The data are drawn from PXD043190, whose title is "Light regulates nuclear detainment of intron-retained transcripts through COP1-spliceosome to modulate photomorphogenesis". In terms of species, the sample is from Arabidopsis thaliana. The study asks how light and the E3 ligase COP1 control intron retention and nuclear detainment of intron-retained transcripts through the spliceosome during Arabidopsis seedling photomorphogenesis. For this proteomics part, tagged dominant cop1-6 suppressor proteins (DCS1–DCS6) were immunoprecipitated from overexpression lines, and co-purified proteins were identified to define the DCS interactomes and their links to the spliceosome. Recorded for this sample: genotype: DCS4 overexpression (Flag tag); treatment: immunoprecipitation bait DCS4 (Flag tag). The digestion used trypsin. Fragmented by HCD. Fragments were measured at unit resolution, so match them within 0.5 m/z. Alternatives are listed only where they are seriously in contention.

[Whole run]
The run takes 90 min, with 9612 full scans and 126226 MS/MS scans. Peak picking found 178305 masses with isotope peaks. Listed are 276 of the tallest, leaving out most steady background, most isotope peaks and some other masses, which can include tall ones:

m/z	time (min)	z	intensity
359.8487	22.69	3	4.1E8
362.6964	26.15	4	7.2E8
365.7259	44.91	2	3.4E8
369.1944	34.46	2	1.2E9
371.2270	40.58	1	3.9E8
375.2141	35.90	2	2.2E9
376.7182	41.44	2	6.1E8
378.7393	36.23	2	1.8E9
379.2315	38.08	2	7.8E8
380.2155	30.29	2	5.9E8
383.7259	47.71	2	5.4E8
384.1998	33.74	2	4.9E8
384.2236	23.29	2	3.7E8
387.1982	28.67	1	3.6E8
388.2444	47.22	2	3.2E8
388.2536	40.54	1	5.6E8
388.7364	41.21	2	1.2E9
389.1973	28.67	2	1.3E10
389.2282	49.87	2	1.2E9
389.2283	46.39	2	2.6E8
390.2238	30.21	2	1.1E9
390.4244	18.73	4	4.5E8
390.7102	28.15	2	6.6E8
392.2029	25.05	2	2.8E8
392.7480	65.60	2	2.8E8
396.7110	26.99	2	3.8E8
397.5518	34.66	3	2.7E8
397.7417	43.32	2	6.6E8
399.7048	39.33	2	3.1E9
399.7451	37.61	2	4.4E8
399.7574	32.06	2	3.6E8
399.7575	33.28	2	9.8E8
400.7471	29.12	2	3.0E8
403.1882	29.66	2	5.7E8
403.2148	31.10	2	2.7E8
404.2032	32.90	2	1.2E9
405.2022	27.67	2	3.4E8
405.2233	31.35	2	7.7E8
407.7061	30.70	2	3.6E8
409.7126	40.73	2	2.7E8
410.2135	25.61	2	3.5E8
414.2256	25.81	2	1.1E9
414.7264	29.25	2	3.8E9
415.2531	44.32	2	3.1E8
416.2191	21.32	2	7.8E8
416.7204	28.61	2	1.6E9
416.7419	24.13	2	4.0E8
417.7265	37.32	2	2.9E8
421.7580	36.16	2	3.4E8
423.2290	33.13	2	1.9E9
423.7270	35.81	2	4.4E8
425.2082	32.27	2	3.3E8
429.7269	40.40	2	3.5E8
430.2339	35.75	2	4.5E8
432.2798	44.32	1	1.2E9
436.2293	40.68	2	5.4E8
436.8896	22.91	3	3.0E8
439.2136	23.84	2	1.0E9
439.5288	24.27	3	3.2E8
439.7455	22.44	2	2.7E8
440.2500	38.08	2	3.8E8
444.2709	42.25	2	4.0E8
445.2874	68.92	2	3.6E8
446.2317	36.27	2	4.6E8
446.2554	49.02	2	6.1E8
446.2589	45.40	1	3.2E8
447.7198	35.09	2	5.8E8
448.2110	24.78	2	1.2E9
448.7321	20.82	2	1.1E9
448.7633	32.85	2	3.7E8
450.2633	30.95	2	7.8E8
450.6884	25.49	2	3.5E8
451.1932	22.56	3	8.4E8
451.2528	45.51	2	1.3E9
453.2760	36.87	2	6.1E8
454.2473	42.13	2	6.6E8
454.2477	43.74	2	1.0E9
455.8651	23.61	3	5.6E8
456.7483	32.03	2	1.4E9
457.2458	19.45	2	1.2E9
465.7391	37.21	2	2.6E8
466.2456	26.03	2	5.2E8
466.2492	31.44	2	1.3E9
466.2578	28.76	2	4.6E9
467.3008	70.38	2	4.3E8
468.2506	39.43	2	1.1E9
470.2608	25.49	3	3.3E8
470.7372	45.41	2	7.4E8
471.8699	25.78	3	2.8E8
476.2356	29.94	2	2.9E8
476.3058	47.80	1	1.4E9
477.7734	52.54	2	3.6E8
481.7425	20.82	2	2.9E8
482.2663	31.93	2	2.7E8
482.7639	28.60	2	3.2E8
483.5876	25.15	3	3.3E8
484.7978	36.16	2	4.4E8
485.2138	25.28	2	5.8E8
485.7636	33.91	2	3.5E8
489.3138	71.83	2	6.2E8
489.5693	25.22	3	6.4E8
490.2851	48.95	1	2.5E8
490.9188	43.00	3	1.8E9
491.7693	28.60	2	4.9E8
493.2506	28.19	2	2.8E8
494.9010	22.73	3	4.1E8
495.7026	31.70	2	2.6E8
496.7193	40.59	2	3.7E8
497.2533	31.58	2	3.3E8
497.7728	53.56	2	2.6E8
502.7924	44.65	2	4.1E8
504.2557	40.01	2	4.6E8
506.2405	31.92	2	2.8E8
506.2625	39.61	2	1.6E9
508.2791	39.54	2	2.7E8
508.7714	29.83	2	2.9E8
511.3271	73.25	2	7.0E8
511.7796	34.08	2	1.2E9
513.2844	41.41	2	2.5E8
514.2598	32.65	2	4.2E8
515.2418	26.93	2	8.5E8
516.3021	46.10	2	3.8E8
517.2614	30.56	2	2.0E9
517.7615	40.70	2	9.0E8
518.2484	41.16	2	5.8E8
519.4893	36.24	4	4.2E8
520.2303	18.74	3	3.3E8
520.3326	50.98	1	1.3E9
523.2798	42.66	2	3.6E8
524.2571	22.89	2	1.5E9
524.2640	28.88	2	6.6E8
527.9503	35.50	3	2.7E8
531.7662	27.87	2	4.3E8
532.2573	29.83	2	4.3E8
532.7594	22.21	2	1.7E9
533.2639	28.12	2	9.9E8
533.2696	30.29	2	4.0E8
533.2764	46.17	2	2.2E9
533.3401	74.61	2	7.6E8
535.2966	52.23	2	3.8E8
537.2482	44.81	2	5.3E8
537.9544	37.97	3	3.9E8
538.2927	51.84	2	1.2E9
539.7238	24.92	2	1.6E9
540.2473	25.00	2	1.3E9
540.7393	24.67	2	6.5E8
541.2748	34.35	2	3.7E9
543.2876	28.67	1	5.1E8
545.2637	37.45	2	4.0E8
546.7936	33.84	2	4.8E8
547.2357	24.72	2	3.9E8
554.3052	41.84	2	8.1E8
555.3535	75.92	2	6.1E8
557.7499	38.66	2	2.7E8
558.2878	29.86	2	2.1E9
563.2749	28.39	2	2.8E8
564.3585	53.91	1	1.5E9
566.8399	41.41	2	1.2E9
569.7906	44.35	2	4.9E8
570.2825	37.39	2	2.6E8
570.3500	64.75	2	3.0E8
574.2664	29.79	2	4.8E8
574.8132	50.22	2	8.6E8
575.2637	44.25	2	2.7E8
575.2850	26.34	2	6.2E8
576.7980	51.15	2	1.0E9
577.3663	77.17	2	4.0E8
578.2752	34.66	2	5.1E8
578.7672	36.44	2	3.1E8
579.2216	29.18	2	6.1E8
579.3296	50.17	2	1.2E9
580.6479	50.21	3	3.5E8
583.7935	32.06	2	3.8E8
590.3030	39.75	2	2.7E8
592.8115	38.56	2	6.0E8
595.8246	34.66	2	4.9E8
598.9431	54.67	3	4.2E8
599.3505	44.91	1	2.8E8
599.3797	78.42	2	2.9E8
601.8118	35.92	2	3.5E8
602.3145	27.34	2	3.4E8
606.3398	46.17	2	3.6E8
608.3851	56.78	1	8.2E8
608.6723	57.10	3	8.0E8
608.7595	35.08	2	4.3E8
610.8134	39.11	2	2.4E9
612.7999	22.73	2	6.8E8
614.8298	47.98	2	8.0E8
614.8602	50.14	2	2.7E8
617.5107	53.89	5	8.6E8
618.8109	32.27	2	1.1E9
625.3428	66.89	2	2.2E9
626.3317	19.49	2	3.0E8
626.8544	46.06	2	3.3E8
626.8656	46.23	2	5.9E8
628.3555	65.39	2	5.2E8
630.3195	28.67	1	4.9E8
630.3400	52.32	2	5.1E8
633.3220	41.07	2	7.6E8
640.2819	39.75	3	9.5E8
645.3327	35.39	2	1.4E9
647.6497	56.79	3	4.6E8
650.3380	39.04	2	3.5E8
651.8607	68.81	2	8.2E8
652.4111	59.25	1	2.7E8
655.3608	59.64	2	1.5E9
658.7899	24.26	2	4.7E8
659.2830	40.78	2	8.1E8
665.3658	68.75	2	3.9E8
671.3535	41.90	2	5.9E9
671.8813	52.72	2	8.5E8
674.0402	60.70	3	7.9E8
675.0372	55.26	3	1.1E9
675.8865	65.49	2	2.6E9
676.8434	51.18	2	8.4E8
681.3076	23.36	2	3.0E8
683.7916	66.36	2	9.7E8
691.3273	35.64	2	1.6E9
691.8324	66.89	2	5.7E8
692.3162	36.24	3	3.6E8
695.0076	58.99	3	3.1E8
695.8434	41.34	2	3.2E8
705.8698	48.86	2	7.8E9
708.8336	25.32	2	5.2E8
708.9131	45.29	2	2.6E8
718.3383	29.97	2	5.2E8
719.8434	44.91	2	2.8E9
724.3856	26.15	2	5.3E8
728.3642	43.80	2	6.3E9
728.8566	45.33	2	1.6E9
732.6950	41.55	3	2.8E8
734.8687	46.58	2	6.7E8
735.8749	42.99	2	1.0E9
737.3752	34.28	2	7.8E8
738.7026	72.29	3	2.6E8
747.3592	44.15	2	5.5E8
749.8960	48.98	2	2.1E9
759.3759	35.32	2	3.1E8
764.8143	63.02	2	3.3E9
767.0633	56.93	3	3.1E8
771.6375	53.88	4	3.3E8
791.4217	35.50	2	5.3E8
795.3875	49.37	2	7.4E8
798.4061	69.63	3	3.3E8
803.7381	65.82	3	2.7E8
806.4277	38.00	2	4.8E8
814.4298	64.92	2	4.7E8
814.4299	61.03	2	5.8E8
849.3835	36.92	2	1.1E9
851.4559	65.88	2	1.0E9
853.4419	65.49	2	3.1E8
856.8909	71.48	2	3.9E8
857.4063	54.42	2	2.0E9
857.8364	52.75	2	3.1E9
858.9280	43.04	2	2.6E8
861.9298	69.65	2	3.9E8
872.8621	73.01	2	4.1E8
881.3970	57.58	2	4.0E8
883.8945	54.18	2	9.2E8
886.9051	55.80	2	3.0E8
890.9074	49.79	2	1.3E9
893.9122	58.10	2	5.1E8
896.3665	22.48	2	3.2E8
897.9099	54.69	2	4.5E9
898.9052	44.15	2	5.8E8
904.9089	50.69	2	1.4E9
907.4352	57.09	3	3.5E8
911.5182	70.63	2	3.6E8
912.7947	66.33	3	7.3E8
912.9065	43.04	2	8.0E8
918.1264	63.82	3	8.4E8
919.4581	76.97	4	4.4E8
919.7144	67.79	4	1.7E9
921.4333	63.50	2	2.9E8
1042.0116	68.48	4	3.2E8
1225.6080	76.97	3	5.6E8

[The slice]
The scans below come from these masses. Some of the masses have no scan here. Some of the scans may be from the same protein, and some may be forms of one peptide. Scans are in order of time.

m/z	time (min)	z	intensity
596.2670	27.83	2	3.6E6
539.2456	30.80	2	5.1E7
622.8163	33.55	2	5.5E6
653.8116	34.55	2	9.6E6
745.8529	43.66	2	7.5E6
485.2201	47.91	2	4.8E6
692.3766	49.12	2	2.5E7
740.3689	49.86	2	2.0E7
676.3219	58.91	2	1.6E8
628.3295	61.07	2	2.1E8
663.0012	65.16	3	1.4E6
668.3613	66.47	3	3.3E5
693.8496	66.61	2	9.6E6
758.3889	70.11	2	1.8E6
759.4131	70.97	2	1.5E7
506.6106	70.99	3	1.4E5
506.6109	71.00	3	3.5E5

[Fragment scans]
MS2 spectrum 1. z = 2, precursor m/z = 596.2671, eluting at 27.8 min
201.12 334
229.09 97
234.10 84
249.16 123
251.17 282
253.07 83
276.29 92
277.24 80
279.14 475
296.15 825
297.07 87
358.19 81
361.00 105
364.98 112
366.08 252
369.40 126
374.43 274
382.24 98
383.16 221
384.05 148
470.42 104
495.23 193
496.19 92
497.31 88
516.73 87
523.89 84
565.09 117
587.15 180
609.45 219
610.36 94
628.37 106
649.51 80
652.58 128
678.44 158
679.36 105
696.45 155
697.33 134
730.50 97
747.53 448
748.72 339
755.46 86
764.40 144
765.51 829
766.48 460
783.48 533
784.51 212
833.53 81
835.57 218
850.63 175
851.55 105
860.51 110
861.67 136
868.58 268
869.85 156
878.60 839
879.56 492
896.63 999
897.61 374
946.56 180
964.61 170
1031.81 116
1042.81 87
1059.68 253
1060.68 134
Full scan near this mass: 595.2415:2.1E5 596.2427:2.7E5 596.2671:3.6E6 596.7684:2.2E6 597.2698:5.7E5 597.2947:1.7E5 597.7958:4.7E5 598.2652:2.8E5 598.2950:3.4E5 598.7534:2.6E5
Peak identities:
251.17: b2
296.15: y2
366.08: b3
495.23: b4
609.45: b5
610.36: b5 13C
678.44: b6-18
696.45: b6
783.48: b7
784.51: b7 13C
896.63: b8
897.61: b8 13C
1059.68: b9
1060.68: b9 13C
Possible identities: {"IHDENSSLYN": "99%"}

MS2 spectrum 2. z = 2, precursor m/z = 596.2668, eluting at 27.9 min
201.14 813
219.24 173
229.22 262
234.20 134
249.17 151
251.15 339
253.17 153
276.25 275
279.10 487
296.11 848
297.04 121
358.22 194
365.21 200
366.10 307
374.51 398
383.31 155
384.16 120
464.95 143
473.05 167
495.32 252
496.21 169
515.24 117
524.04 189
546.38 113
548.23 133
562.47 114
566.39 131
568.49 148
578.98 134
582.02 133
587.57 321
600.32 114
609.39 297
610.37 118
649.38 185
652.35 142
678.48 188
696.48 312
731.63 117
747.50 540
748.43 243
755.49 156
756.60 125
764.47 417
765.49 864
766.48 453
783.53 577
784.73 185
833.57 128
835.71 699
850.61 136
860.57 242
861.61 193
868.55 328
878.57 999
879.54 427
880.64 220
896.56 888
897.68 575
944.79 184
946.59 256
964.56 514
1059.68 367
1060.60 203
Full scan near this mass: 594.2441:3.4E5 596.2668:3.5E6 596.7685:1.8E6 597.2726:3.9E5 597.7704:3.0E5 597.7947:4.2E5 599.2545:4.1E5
The same precursor as scan 1 and at about the same time. Recurring here: that scan's b3, b4, b5, b6, b7, b8, b9 and y2.
Peak identities:
251.15: b2
296.11: y2
366.10: b3
495.32: b4
566.39: y5-17
587.57: parent-18(2+)
609.39: b5
610.37: b5 13C
678.48: b6-18
696.48: b6
765.49: b7-18
766.48: b7-18 13C
783.53: b7
784.73: b7 13C
878.57: b8-18
879.54: b8-18 13C
896.56: b8
897.68: b8 13C
1059.68: b9
1060.60: b9 13C
Possible identities: {"IHDENSSLYN": "99%"}

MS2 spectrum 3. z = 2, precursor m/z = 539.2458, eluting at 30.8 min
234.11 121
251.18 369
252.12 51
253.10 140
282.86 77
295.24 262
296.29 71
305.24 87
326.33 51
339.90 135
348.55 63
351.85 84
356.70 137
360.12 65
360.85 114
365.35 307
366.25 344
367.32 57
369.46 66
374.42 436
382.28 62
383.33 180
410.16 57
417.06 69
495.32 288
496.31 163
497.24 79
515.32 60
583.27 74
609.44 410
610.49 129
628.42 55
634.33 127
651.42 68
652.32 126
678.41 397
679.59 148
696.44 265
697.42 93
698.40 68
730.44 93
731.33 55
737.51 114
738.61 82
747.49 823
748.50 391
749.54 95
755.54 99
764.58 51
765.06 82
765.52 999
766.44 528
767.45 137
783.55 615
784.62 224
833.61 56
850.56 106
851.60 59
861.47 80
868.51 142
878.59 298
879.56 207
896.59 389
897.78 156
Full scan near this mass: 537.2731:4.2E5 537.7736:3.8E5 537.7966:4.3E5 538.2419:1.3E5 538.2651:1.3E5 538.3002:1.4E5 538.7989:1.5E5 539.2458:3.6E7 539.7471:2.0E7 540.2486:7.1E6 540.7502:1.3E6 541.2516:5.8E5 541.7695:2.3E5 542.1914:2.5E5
Against scan 2, this peptide measures about 114.04 Da lighter. The peaks in common include scan 2's b2, b3, b4, b5, b6, b7 and b8.
Peak identities:
251.18: b2
295.24: y2
366.25: b3
367.32: b3 13C
382.28: y3
495.32: b4
583.27: y5
609.44: b5
610.49: b5 13C
678.41: b6-18
679.59: b6-18 13C
696.44: b6
697.42: b6 13C
765.52: b7-18
766.44: b7-18 13C
783.55: b7
784.62: b7 13C
878.59: b8-18
879.56: b8-18 13C
896.59: b8
897.78: b8 13C
Possible identities: {"IHDENSSLY": "99%"}

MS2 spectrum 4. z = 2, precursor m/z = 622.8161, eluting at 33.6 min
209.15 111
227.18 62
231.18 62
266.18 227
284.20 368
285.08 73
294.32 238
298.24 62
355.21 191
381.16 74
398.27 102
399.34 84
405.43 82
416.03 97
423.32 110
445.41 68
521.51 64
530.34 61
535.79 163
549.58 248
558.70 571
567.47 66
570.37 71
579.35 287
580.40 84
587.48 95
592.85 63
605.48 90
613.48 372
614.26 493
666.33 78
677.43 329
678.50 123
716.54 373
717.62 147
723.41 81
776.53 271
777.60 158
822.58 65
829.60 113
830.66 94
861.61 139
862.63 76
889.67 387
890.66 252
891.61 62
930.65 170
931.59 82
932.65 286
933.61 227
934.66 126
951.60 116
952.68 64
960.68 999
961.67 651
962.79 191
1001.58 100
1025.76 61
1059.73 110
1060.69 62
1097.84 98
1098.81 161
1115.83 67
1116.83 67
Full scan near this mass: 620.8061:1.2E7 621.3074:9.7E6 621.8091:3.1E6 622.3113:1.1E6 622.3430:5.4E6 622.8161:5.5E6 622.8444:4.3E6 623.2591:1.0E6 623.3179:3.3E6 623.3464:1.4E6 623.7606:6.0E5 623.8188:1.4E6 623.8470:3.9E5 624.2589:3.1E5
Peak identities:
294.32: y2
298.24: b3-17
398.27: b4-18
405.43: y3-18
423.32: y3
521.51: y9-18(2+)
530.34: y9(2+)
579.35: y5
580.40: y5 13C
587.48: y10(2+)
614.26: parent-18(2+)
666.33: b6
716.54: y6
717.62: y6 13C
723.41: b7
822.58: b8
829.60: y7
930.65: y8
931.59: y8 13C
951.60: b9
952.68: b9 13C
1059.73: y9
1060.69: y9 13C
Possible identities: {"ANETIHGVEFK": "99%"}

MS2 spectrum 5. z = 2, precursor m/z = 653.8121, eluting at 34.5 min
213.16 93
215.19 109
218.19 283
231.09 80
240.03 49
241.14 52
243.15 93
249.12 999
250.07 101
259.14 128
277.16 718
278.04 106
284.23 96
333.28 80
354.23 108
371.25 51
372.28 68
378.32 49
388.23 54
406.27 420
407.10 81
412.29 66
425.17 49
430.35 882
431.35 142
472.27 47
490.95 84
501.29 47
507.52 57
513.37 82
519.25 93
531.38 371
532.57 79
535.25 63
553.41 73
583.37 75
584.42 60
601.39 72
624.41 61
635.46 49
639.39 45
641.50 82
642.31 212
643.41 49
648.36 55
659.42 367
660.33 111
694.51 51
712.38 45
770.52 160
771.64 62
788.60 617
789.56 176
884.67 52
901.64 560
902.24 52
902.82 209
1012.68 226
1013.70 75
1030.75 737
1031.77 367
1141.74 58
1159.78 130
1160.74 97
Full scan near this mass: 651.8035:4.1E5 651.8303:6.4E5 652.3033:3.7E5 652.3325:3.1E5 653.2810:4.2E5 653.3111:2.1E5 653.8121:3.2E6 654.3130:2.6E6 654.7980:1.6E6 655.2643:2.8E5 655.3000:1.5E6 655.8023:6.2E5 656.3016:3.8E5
Peak identities:
218.19: y2
249.12: a2
259.14: b2-18
277.16: b2
333.28: y3
378.32: a3
388.23: b3-18
406.27: b3
407.10: b3 13C
412.29: y4-18
430.35: y4
431.35: y4 13C
501.29: b4-18
513.37: y5-18
519.25: b4
531.38: y5
532.57: y5 13C
641.50: y6-18
648.36: b5
659.42: y6
660.33: y6 13C
770.52: y7-18
771.64: y7-18 13C
788.60: y7
789.56: y7 13C
884.67: y8-17
901.64: y8
1012.68: y9-18
1030.75: y9
1031.77: y9 13C
1141.74: y10-18
1159.78: y10
Possible identities: {"FEELEQTPDAK": "99%"}

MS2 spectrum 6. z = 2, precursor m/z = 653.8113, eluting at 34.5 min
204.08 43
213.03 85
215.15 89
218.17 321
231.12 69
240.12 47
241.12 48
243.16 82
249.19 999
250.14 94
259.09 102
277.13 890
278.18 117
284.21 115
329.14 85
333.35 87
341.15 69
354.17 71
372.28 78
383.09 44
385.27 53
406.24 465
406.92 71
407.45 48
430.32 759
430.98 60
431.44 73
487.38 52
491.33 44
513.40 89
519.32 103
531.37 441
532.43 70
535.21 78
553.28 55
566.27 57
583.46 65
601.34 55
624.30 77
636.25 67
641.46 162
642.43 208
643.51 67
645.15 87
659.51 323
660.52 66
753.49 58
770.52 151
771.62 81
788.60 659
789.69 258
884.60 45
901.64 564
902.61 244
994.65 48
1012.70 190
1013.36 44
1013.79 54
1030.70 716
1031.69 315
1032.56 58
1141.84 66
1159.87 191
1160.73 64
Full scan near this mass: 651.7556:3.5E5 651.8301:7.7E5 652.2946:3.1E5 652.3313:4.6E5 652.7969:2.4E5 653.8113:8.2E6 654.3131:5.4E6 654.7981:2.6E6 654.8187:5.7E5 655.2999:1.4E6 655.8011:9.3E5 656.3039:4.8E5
Same precursor as scan 5 and at about the same time. The peaks in common include scan 5's y3, y4, y5, y6, y7, y8, y9 and y10.
Peak identities:
218.17: y2
249.19: a2
259.09: b2-18
277.13: b2
333.35: y3
406.24: b3
430.32: y4
491.33: a4
513.40: y5-18
519.32: b4
531.37: y5
532.43: y5 13C
641.46: y6-18
642.43: y6-17
643.51: y6-17 13C
645.15: parent-18(2+)
659.51: y6
660.52: y6 13C
770.52: y7-18
771.62: y7-18 13C
788.60: y7
789.69: y7 13C
884.60: y8-17
901.64: y8
902.61: y8 13C
1012.70: y9-18
1030.70: y9
1031.69: y9 13C
1159.87: y10
Possible identities: {"FEELEQTPDAK": "99%"}

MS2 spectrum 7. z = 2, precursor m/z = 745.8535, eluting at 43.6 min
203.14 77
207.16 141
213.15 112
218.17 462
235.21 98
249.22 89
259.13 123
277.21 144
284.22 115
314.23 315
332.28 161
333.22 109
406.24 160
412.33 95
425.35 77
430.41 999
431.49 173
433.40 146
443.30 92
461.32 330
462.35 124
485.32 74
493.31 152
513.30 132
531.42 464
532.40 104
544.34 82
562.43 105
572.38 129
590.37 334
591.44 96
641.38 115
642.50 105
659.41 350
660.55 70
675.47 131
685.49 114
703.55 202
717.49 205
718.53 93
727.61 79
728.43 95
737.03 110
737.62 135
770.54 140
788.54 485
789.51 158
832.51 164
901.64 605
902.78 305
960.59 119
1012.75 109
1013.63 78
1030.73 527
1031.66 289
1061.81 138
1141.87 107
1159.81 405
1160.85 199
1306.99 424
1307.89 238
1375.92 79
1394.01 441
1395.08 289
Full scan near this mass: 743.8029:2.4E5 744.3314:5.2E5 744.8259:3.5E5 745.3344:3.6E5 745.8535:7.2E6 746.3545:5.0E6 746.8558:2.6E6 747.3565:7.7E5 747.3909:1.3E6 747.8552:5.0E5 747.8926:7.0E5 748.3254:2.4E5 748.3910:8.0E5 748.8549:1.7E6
Relative to scan 5, the neutral mass is about 184.08 Da heavier. Recurring here: scan 5's y2, y4, y5, y6, y7, y8, y9 and y10. Shifted by that mass: scan 5's b2 to 461.32 (b4 here), b3 to 590.37 (b5 here), b4 to 703.55 (b6 here), b5 to 832.51 (b7 here).
Peak identities:
218.17: y2
314.23: b3-18
332.28: b3
412.33: y4-18
430.41: y4
431.49: y4 13C
433.40: a4
443.30: b4-18
461.32: b4
462.35: b4 13C
531.42: y5
532.40: y5 13C
562.43: a5
572.38: b5-18
590.37: b5
591.44: b5 13C
659.41: y6
660.55: y6 13C
675.47: a6
685.49: b6-18
703.55: b6
737.03: parent-18(2+)
770.54: y7-18
788.54: y7
789.51: y7 13C
832.51: b7
901.64: y8
902.78: y8 13C
960.59: b8
1030.73: y9
1031.66: y9 13C
1159.81: y10
1160.85: y10 13C
1306.99: y11
1307.89: y11 13C
1375.92: y12-18
1394.01: y12
1395.08: y12 13C
Possible identities: {"PSFEELEQTPDAK": "99%"}

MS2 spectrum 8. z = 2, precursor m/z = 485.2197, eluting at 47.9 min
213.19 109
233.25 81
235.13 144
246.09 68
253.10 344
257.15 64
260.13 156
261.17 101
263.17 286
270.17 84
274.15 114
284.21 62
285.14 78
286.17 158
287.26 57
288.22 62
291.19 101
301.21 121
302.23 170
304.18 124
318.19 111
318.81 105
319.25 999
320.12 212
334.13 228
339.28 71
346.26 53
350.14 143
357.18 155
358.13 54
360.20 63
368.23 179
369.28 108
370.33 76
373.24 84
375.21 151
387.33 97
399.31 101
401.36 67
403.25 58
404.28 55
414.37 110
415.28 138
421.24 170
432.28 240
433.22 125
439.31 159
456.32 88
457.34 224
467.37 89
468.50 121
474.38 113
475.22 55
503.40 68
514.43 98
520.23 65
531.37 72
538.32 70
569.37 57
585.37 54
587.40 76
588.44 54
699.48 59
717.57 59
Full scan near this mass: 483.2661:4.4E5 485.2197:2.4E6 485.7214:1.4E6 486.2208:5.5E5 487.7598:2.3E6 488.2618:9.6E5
Peak identities:
235.13: y2-18
253.10: y2
291.19: a3
301.21: b3-18
302.23: b3-17
319.25: b3
368.23: y3
414.37: b4-18
415.28: b4-17
421.24: y4-18
432.28: b4
439.31: y4
503.40: a5
520.23: y5-18
531.37: b5
538.32: y5
585.37: b6-17
699.48: b7-18
717.57: b7
Possible identities: {"NGFLVADM(ox)S": "98%"}

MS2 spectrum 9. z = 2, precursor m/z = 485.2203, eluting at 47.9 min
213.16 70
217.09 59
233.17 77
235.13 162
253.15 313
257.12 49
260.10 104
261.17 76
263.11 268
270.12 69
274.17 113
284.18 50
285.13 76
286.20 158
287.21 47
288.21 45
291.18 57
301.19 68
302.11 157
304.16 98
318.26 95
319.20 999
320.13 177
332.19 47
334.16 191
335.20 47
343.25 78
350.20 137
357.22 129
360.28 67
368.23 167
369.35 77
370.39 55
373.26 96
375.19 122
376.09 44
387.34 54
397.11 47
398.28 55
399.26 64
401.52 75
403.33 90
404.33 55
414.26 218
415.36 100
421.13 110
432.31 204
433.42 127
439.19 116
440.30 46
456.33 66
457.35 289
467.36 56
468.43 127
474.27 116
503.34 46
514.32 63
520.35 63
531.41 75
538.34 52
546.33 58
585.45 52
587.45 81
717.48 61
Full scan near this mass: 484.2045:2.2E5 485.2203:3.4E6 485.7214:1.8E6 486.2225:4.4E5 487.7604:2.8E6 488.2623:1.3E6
The same precursor as scan 8 and at about the same time. The peaks in common include that scan's b3, b4, b5, b7, y2, y3, y4 and y5.
Peak identities:
235.13: y2-18
253.15: y2
291.18: a3
301.19: b3-18
302.11: b3-17
319.20: b3
350.20: y3-18
368.23: y3
414.26: b4-18
432.31: b4
439.19: y4
440.30: y4 13C
503.34: a5
514.32: b5-17
520.35: y5-18
531.41: b5
538.34: y5
585.45: b6-17
717.48: b7
Possible identities: {"NGFLVADM(ox)S": "99%"}

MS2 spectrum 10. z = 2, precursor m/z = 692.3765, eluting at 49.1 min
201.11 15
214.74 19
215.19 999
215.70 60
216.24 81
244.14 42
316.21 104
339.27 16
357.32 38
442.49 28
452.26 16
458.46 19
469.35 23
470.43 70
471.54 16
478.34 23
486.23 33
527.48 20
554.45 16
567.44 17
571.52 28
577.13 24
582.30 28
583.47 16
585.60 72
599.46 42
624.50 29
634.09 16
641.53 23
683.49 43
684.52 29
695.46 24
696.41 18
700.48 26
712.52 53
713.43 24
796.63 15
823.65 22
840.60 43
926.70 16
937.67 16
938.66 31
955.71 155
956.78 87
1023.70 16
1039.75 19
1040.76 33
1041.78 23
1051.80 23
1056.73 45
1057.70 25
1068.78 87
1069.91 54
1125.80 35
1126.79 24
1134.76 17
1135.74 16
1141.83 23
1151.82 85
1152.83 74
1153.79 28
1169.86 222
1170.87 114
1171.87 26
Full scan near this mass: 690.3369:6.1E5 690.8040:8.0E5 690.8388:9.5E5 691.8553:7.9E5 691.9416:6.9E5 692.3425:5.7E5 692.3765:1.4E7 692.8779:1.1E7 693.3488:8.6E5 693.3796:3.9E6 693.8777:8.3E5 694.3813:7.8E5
Peak identities:
215.19: y2
244.14: b2
316.21: y3
357.32: b3
442.49: a4
470.43: b4
471.54: b4 13C
527.48: b5
624.50: b6-17
641.53: b6
683.49: parent-18(2+)
695.46: b7-17
712.52: b7
713.43: b7 13C
823.65: b8-17
938.66: b9-17
955.71: b9
956.78: b9 13C
1040.76: a10
1051.80: b10-17
1068.78: b10
1069.91: b10 13C
1141.83: a11
1151.82: b11-18
1169.86: b11
1170.87: b11 13C
Possible identities: {"KDLIGNAQDITPV": "99%"}

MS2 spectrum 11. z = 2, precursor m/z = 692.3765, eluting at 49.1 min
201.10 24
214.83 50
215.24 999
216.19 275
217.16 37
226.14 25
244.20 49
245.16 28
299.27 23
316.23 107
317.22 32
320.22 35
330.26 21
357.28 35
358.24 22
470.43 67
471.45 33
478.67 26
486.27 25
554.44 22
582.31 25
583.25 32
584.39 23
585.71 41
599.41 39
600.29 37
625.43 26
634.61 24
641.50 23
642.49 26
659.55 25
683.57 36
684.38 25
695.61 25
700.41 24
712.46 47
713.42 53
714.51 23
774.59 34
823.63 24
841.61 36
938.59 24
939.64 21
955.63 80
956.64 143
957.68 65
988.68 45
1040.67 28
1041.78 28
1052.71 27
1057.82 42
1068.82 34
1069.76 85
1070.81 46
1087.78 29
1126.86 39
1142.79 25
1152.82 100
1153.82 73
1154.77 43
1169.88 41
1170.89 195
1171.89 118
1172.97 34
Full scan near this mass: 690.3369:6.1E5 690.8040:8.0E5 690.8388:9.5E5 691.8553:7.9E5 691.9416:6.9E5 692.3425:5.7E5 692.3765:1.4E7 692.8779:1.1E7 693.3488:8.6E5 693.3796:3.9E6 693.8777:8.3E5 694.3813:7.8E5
The same precursor as scan 10 and at about the same time. Recurring here: scan 10's b2, b3, b4, b6, b7, b9, y2 and y3.
Peak identities:
215.24: y2
226.14: b2-18
244.20: b2
316.23: y3
357.28: b3
470.43: b4
641.50: b6
712.46: b7
938.59: b9-17
955.63: b9
1040.67: a10
Possible identities: {"KDLIGNAQDITPV": "99%"}

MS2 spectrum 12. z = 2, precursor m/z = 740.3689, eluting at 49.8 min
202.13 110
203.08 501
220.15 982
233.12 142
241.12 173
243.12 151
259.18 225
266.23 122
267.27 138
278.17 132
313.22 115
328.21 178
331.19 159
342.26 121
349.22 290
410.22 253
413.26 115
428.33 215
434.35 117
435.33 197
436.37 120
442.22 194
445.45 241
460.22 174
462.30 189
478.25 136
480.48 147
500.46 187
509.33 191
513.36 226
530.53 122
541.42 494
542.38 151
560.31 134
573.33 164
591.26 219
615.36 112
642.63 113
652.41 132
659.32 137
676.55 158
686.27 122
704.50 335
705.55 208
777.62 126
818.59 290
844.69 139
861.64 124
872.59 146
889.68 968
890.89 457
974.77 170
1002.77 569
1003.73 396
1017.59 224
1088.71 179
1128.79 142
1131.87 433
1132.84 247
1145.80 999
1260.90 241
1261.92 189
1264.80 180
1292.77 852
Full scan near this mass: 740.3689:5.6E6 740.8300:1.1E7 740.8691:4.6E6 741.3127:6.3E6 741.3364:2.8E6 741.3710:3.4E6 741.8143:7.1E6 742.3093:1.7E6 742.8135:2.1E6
Peak identities:
202.13: y2-18
220.15: y2
331.19: y3-18
349.22: y3
428.33: b4
460.22: y4-18
478.25: y4
513.36: a5
541.42: b5
542.38: b5 13C
573.33: y5-18
591.26: y5
704.50: b6
818.59: b7
872.59: b8-17
889.68: b8
1002.77: b9
1003.73: b9 13C
1131.87: b10
1132.84: b10 13C
1260.90: b11
1261.92: b11 13C
Possible identities: {"KADLLYNAIEESN": "99%"}

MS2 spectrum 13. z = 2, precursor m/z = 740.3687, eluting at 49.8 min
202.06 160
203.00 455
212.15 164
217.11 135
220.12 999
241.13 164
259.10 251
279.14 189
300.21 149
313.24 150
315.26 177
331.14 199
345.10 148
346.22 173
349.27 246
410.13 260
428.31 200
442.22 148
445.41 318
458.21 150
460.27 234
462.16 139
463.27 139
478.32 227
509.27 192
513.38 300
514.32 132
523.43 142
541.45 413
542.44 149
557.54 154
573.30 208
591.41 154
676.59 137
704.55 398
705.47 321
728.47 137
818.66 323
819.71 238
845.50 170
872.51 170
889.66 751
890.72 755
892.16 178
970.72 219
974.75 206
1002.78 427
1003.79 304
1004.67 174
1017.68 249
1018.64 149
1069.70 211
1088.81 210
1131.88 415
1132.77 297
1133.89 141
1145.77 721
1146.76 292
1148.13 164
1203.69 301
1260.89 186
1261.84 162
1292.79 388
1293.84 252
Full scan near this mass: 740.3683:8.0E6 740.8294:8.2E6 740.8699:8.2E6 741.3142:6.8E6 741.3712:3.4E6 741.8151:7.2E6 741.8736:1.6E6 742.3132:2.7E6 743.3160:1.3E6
Same precursor as scan 12 and at about the same time. Shared peaks include scan 12's b8, b9, b10, b11, y2, y3, y4 and y5.
Peak identities:
220.12: y2
315.26: b3
349.27: y3
428.31: b4
445.41: b8(2+)
460.27: y4-18
478.32: y4
513.38: a5
523.43: b5-18
541.45: b5
542.44: b5 13C
591.41: y5
704.55: b6
818.66: b7
872.51: b8-17
889.66: b8
1002.78: b9
1003.79: b9 13C
1131.88: b10
1132.77: b10 13C
1260.89: b11
1261.84: b11 13C
Possible identities: {"KADLLYNAIEESN": "99%"}

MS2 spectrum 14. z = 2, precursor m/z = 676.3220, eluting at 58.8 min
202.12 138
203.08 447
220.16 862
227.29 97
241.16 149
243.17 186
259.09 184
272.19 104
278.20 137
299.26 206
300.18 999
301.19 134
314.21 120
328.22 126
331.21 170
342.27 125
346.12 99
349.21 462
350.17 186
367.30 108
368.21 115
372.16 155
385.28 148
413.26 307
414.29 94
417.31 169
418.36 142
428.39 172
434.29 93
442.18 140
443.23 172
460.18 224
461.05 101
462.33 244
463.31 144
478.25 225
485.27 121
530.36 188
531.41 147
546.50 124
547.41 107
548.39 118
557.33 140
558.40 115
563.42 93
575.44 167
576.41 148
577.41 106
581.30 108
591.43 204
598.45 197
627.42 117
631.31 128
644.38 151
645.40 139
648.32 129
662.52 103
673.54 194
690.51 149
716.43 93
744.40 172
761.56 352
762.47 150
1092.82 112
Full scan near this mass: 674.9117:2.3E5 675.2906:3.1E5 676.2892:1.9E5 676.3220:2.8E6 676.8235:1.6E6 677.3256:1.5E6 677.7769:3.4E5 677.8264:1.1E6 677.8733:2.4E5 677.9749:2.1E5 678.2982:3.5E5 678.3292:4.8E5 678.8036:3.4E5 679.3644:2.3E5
Against scan 13, this peptide measures about 128.09 Da lighter. The peaks in common include that scan's y2, y3, y4 and y5. Shifted by that mass: that scan's b4 to 300.18 (b3 here), b5 to 413.26 (b4 here), b6 to 576.41 (b5 here), b7 to 690.51 (b6 here), b8 to 761.56 (b7 here).
Peak identities:
202.12: y2-18
203.08: y2-17
220.16: y2
272.19: a3
300.18: b3
331.21: y3-18
349.21: y3
385.28: a4
413.26: b4
414.29: b4 13C
460.18: y4-18
478.25: y4
548.39: a5
576.41: b5
591.43: y5
644.38: y6-18
690.51: b6
744.40: b7-17
761.56: b7
762.47: b7 13C
Possible identities: {"ADLLYNAIEESN": "99%"}

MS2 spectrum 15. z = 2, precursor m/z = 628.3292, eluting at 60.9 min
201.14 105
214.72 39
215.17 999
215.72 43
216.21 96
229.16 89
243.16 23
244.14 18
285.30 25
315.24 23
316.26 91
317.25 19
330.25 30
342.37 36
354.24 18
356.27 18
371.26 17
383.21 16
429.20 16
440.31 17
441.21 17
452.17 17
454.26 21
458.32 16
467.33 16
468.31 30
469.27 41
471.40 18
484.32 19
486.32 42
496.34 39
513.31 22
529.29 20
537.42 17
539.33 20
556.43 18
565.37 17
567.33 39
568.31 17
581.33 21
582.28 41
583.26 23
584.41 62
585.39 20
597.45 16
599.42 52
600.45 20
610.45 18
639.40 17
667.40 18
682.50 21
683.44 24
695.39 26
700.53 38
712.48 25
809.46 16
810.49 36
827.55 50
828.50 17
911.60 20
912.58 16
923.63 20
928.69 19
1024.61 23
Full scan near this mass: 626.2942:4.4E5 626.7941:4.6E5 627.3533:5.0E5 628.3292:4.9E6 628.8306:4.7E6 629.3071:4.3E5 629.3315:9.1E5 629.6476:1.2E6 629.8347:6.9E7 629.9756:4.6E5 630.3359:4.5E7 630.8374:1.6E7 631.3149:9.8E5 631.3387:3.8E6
Against scan 10, the neutral mass is about 128.09 Da lighter. Recurring here: scan 10's y2 and y3. Shifted by that mass: scan 10's b3 to 229.16 (b2 here), b4 to 342.37 (b3 here), b6 to 513.31 (b5 here), b7 to 584.41 (b6 here), b9 to 827.55 (b8 here).
Peak identities:
201.14: a2
215.17: y2
229.16: b2
316.26: y3
342.37: b3
496.34: b5-17
513.31: b5
567.33: b6-17
568.31: b6-17 13C
584.41: b6
585.39: b6 13C
695.39: b7-17
712.48: b7
810.49: b8-17
827.55: b8
828.50: b8 13C
1024.61: b10-17
Possible identities: {"DLIGNAQDITPV": "99%"}

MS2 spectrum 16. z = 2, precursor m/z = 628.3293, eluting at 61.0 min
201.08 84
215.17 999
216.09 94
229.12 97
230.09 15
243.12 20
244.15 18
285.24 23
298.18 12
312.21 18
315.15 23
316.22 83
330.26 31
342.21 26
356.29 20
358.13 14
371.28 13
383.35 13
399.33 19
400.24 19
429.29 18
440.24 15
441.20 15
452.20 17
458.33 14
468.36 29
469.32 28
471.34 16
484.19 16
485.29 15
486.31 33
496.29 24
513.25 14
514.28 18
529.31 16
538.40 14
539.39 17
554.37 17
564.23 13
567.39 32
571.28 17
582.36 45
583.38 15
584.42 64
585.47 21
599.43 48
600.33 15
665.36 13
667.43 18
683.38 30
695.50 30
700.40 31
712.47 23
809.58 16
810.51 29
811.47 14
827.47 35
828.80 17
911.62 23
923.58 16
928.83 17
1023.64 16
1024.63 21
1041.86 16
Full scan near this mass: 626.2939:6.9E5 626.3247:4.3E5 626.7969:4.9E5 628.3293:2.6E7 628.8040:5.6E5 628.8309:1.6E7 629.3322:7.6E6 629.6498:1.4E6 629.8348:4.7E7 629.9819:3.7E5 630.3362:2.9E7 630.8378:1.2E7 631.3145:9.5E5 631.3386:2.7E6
Same precursor as scan 15 and at about the same time. Shared peaks include scan 15's b2, b3, b6, b7, b8, y2 and y3.
Peak identities:
201.08: a2
215.17: y2
229.12: b2
316.22: y3
342.21: b3
496.29: b5-17
567.39: b6-17
584.42: b6
585.47: b6 13C
695.50: b7-17
712.47: b7
810.51: b8-17
811.47: b8-17 13C
827.47: b8
1024.63: b10-17
Possible identities: {"DLIGNAQDITPV": "99%"}

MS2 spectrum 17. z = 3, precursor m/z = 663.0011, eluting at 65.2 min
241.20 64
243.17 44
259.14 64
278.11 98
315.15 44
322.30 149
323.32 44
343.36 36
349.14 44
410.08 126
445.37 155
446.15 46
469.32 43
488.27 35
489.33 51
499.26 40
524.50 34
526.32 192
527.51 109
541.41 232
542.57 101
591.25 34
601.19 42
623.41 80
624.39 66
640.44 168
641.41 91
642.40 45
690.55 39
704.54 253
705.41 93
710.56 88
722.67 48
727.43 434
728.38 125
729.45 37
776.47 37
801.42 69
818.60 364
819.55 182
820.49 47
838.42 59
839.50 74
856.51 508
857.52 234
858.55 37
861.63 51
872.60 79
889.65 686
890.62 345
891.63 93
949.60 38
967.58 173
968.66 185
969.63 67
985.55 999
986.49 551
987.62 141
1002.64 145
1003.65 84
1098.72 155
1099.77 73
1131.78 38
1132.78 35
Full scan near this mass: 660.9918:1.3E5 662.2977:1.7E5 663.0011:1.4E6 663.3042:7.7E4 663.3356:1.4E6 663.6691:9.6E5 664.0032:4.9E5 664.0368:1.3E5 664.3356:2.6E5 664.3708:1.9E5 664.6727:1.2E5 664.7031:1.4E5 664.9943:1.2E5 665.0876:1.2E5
Compared with scan 12, the neutral mass is about 507.26 Da heavier. Recurring here: scan 12's b5, b6, b7, b8, b9 and b10. Shifted by that mass: scan 12's y2 to 727.43 (y6 here), y3 to 856.51 (y7 here), y4 to 985.55 (y8 here), y5 to 1098.72 (y9 here).
Peak identities:
315.15: b3
322.30: y2
410.08: b7(2+)
445.37: b8(2+)
469.32: y3
524.50: b5-17
526.32: y4
541.41: b5
542.57: b5 13C
623.41: y5-17
640.44: y5
641.41: y5 13C
704.54: b6
705.41: b6 13C
727.43: y6
728.38: y6 13C
801.42: b7-17
818.60: b7
819.55: b7 13C
838.42: y7-18
839.50: y7-17
856.51: y7
857.52: y7 13C
872.60: b8-17
889.65: b8
890.62: b8 13C
967.58: y8-18
985.55: y8
986.49: y8 13C
1002.64: b9
1003.65: b9 13C
1098.72: y9
1099.77: y9 13C
1131.78: b10
Possible identities: {"KADLLYNAIEESNGFFR": "99%"}

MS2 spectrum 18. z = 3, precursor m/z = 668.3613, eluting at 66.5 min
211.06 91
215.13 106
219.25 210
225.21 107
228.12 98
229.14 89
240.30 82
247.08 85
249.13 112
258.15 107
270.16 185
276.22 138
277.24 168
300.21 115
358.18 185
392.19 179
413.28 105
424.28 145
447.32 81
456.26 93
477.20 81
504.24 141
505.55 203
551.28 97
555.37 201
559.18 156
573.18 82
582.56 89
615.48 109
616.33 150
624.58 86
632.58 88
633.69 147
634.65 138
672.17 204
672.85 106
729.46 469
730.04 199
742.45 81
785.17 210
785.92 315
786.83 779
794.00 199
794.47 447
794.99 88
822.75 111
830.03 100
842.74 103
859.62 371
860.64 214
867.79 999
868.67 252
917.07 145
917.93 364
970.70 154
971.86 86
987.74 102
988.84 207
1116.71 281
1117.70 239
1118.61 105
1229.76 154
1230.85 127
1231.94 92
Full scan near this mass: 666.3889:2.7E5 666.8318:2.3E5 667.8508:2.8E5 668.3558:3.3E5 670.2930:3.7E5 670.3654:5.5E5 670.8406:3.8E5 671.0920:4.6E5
Peak identities:
258.15: y2-18
270.16: b3
276.22: y2
504.24: y4
559.18: y10(2+)
573.18: b10(2+)
615.48: y11(2+) or y5-17
632.58: y5
672.17: y12(2+)
729.46: y13(2+)
794.00: y14(2+)
859.62: y8
860.64: y8 13C
867.79: y15(2+)
917.07: y16(2+)
987.74: y9
1116.71: y10
1117.70: y10 13C
1229.76: y11
1230.85: y11 13C
Possible identities: {"GLVFEDLLEQGGLKEVEK": "99%"}

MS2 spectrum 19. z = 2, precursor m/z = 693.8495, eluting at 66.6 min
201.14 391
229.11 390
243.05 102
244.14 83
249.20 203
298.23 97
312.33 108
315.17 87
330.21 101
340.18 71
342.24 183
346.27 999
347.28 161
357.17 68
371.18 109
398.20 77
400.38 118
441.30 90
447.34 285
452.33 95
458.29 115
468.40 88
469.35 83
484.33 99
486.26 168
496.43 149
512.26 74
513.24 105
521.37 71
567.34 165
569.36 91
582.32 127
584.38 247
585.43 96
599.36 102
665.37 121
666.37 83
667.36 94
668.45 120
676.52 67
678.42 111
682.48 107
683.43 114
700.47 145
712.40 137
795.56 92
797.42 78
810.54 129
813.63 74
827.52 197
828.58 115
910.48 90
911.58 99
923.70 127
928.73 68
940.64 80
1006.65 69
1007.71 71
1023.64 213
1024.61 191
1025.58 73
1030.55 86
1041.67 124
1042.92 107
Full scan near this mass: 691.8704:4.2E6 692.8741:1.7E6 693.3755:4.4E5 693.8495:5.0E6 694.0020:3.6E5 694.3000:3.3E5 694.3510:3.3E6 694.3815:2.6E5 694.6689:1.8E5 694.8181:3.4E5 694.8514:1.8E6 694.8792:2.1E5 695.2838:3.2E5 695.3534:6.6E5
Relative to scan 16, the neutral mass is about 131.04 Da heavier. Recurring here: that scan's b2, b3, b6, b7 and b8. Shifted by that mass: scan 16's y2 to 346.27 (y3 here), y3 to 447.34 (y4 here).
Peak identities:
201.14: a2
229.11: b2
249.20: y2
342.24: b3
346.27: y3
447.34: y4
513.24: b5
567.34: b6-17
584.38: b6
585.43: b6 13C
712.40: b7
827.52: b8
828.58: b8 13C
940.64: b9
1023.64: b10-18
1041.67: b10
Possible identities: {"DLIGNAQDITPVM": "99%"}

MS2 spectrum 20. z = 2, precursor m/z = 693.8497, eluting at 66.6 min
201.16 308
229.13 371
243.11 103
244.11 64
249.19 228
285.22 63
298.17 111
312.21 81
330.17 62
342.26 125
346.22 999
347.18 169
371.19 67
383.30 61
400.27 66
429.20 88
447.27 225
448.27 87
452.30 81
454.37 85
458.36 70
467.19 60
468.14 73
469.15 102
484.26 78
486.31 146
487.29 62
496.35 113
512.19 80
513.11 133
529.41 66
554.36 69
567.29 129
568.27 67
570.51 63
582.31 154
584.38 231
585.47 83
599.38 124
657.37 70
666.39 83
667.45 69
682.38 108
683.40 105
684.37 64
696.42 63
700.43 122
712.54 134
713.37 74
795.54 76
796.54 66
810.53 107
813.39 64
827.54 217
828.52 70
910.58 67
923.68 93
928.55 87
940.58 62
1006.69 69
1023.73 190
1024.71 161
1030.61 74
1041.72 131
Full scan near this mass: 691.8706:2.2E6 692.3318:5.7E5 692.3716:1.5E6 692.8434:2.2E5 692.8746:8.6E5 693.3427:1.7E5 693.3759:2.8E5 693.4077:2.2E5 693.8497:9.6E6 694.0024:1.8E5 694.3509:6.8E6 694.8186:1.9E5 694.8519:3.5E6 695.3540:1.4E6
Same precursor as scan 19 and at about the same time. The peaks in common include that scan's b6, b7, b8, b9, b10, y2, y3 and y4.
Peak identities:
201.16: a2
229.13: b2
249.19: y2
342.26: b3
346.22: y3
371.19: a4
447.27: y4
448.27: y4 13C
496.35: b5-17
567.29: b6-17
584.38: b6
585.47: b6 13C
657.37: y6-18
712.54: b7
713.37: b7 13C
827.54: b8
828.52: b8 13C
940.58: b9
1041.72: b10
Possible identities: {"DLIGNAQDITPVM": "99%"}

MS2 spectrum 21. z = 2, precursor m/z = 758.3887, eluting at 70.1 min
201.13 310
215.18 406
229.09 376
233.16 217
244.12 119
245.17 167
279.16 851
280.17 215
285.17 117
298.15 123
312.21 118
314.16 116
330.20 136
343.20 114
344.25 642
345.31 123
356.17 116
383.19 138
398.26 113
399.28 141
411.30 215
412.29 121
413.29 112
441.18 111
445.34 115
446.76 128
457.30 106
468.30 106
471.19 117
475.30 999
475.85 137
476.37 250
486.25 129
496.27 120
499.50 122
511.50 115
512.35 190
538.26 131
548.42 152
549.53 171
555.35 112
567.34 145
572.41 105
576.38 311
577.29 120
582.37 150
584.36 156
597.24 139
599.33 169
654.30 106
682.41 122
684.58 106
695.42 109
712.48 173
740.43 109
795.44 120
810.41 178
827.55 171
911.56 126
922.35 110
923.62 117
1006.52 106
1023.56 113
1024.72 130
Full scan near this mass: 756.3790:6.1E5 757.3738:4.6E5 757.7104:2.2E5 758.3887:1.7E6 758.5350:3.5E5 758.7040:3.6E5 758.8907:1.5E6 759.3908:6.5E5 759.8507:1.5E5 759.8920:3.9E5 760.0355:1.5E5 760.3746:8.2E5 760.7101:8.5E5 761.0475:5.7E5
Against scan 20, the neutral mass is about 129.08 Da heavier. Shared peaks include scan 20's b2, b6, b7 and b8. Moved by the same mass: scan 20's y3 to 475.30 (y4 here), y4 to 576.38 (y5 here).
Peak identities:
201.13: a2
229.09: b2
279.16: y2
314.16: a3
399.28: b4
457.30: y4-18
475.30: y4
496.27: b5-17
567.34: b6-17
576.38: y5
577.29: y5 13C
584.36: b6
695.42: b7-17
712.48: b7
810.41: b8-17
827.55: b8
1023.56: b10-18
Possible identities: {"DLIGNAQDITPVM(ox)L": "99%"}

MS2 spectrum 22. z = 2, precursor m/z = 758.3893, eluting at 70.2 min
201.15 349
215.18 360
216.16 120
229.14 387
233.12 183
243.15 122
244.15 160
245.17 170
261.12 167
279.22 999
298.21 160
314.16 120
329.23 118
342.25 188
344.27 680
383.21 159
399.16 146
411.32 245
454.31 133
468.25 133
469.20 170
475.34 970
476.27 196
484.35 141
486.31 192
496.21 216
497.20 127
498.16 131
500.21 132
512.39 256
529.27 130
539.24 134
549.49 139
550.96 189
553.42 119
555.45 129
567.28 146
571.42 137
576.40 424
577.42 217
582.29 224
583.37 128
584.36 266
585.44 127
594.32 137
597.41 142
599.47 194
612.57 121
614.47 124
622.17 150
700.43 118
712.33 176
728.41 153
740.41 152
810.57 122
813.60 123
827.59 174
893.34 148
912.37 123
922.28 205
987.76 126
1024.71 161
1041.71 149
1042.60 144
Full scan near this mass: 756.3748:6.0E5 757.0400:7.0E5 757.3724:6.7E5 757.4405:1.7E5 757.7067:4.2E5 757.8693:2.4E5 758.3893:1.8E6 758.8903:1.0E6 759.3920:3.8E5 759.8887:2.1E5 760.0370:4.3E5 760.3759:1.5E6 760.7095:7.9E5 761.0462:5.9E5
Same precursor as scan 21 and at about the same time. The peaks in common include that scan's b2, b4, b6, b7, b8, y2, y4 and y5.
Peak identities:
201.15: a2
229.14: b2
279.22: y2
342.25: b3
399.16: b4
475.34: y4
476.27: y4 13C
496.21: b5-17
567.28: b6-17
576.40: y5
577.42: y5 13C
584.36: b6
585.44: b6 13C
712.33: b7
827.59: b8
1041.71: b10
Possible identities: {"DLIGNAQDITPVM(ox)L": "99%"}

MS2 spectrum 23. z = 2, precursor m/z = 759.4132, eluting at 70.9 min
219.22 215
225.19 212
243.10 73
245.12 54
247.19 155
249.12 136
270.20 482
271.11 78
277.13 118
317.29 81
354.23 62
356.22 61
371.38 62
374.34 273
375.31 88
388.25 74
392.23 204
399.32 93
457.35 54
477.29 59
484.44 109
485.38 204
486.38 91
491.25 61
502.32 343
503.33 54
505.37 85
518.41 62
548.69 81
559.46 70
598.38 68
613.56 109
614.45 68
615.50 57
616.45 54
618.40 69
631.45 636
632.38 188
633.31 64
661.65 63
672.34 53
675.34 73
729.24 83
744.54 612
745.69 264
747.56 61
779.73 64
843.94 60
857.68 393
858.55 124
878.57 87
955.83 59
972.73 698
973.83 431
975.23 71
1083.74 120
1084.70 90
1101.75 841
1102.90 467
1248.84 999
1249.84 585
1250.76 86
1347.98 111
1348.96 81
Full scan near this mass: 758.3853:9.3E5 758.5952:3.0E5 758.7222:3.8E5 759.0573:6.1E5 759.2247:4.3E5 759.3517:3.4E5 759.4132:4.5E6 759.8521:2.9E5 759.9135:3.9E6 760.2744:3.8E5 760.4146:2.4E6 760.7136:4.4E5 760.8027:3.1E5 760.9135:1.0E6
Compared with scan 18, the neutral mass is about 485.25 Da lighter. Shared peaks include scan 18's b3. Shifted by that mass: that scan's y8 to 374.34 (y4 here), y9 to 502.32 (y5 here), y10 to 631.45 (y6 here), y11 to 744.54 (y7 here).
Peak identities:
270.20: b3
317.29: y3
356.22: y4-18
374.34: y4
375.31: y4 13C
399.32: b4-18
484.44: y5-18
485.38: y5-17
486.38: y5-17 13C
502.32: y5
503.33: y5 13C
518.41: a5
613.56: y6-18
631.45: y6
632.38: y6 13C
661.65: b6
744.54: y7
745.69: y7 13C
857.68: y8
858.55: y8 13C
972.73: y9
973.83: y9 13C
1083.74: y10-18
1084.70: y10-18 13C
1101.75: y10
1102.90: y10 13C
1248.84: y11
1249.84: y11 13C
1347.98: y12
1348.96: y12 13C
Possible identities: {"GLVFEDLLEQGGLK": "99%"}

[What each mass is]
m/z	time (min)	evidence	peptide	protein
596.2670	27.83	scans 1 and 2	IHDENSSLYN	PSAT1 (or a close relative)
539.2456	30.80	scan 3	IHDENSSLY	PSAT1 (or a close relative)
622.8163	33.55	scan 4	ANETIHGVEFK	PSAT1 (or a close relative)
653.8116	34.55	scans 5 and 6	FEELEQTPDAK	PSAT1
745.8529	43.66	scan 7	PSFEELEQTPDAK	PSAT1
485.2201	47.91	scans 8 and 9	NGFLVADM(ox)S	PSAT1
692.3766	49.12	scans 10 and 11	KDLIGNAQDITPV	PSAT1
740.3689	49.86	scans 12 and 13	KADLLYNAIEESN	PSAT1
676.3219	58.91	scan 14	ADLLYNAIEESN	PSAT1
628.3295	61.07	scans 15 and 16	DLIGNAQDITPV	PSAT1
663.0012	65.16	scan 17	KADLLYNAIEESNGFFR	PSAT1
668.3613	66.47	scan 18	GLVFEDLLEQGGLKEVEK	PSAT1
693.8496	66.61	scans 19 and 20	DLIGNAQDITPVM	PSAT1
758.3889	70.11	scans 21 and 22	DLIGNAQDITPVM(ox)L	PSAT1
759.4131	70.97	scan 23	GLVFEDLLEQGGLK	PSAT1
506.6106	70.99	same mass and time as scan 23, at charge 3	GLVFEDLLEQGGLK	PSAT1
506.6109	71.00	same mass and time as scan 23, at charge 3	GLVFEDLLEQGGLK	PSAT1

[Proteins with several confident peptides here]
- Scans 1, 2, 3, 4, 5, 6, 7, 8, 9, 10, 11, 12, 13, 14, 15, 16, 17, 18, 19, 20, 21, 22 and 23: 15 peptides of Phosphoserine aminotransferase 1, chloroplastic (PSAT1, Q96255). These scans cover residues 200-212, 218-228, 235-243, 279-293, 297-306, 317-334 and 339-355 of its 430 residues. 3 of the peptides could also come from a close relative.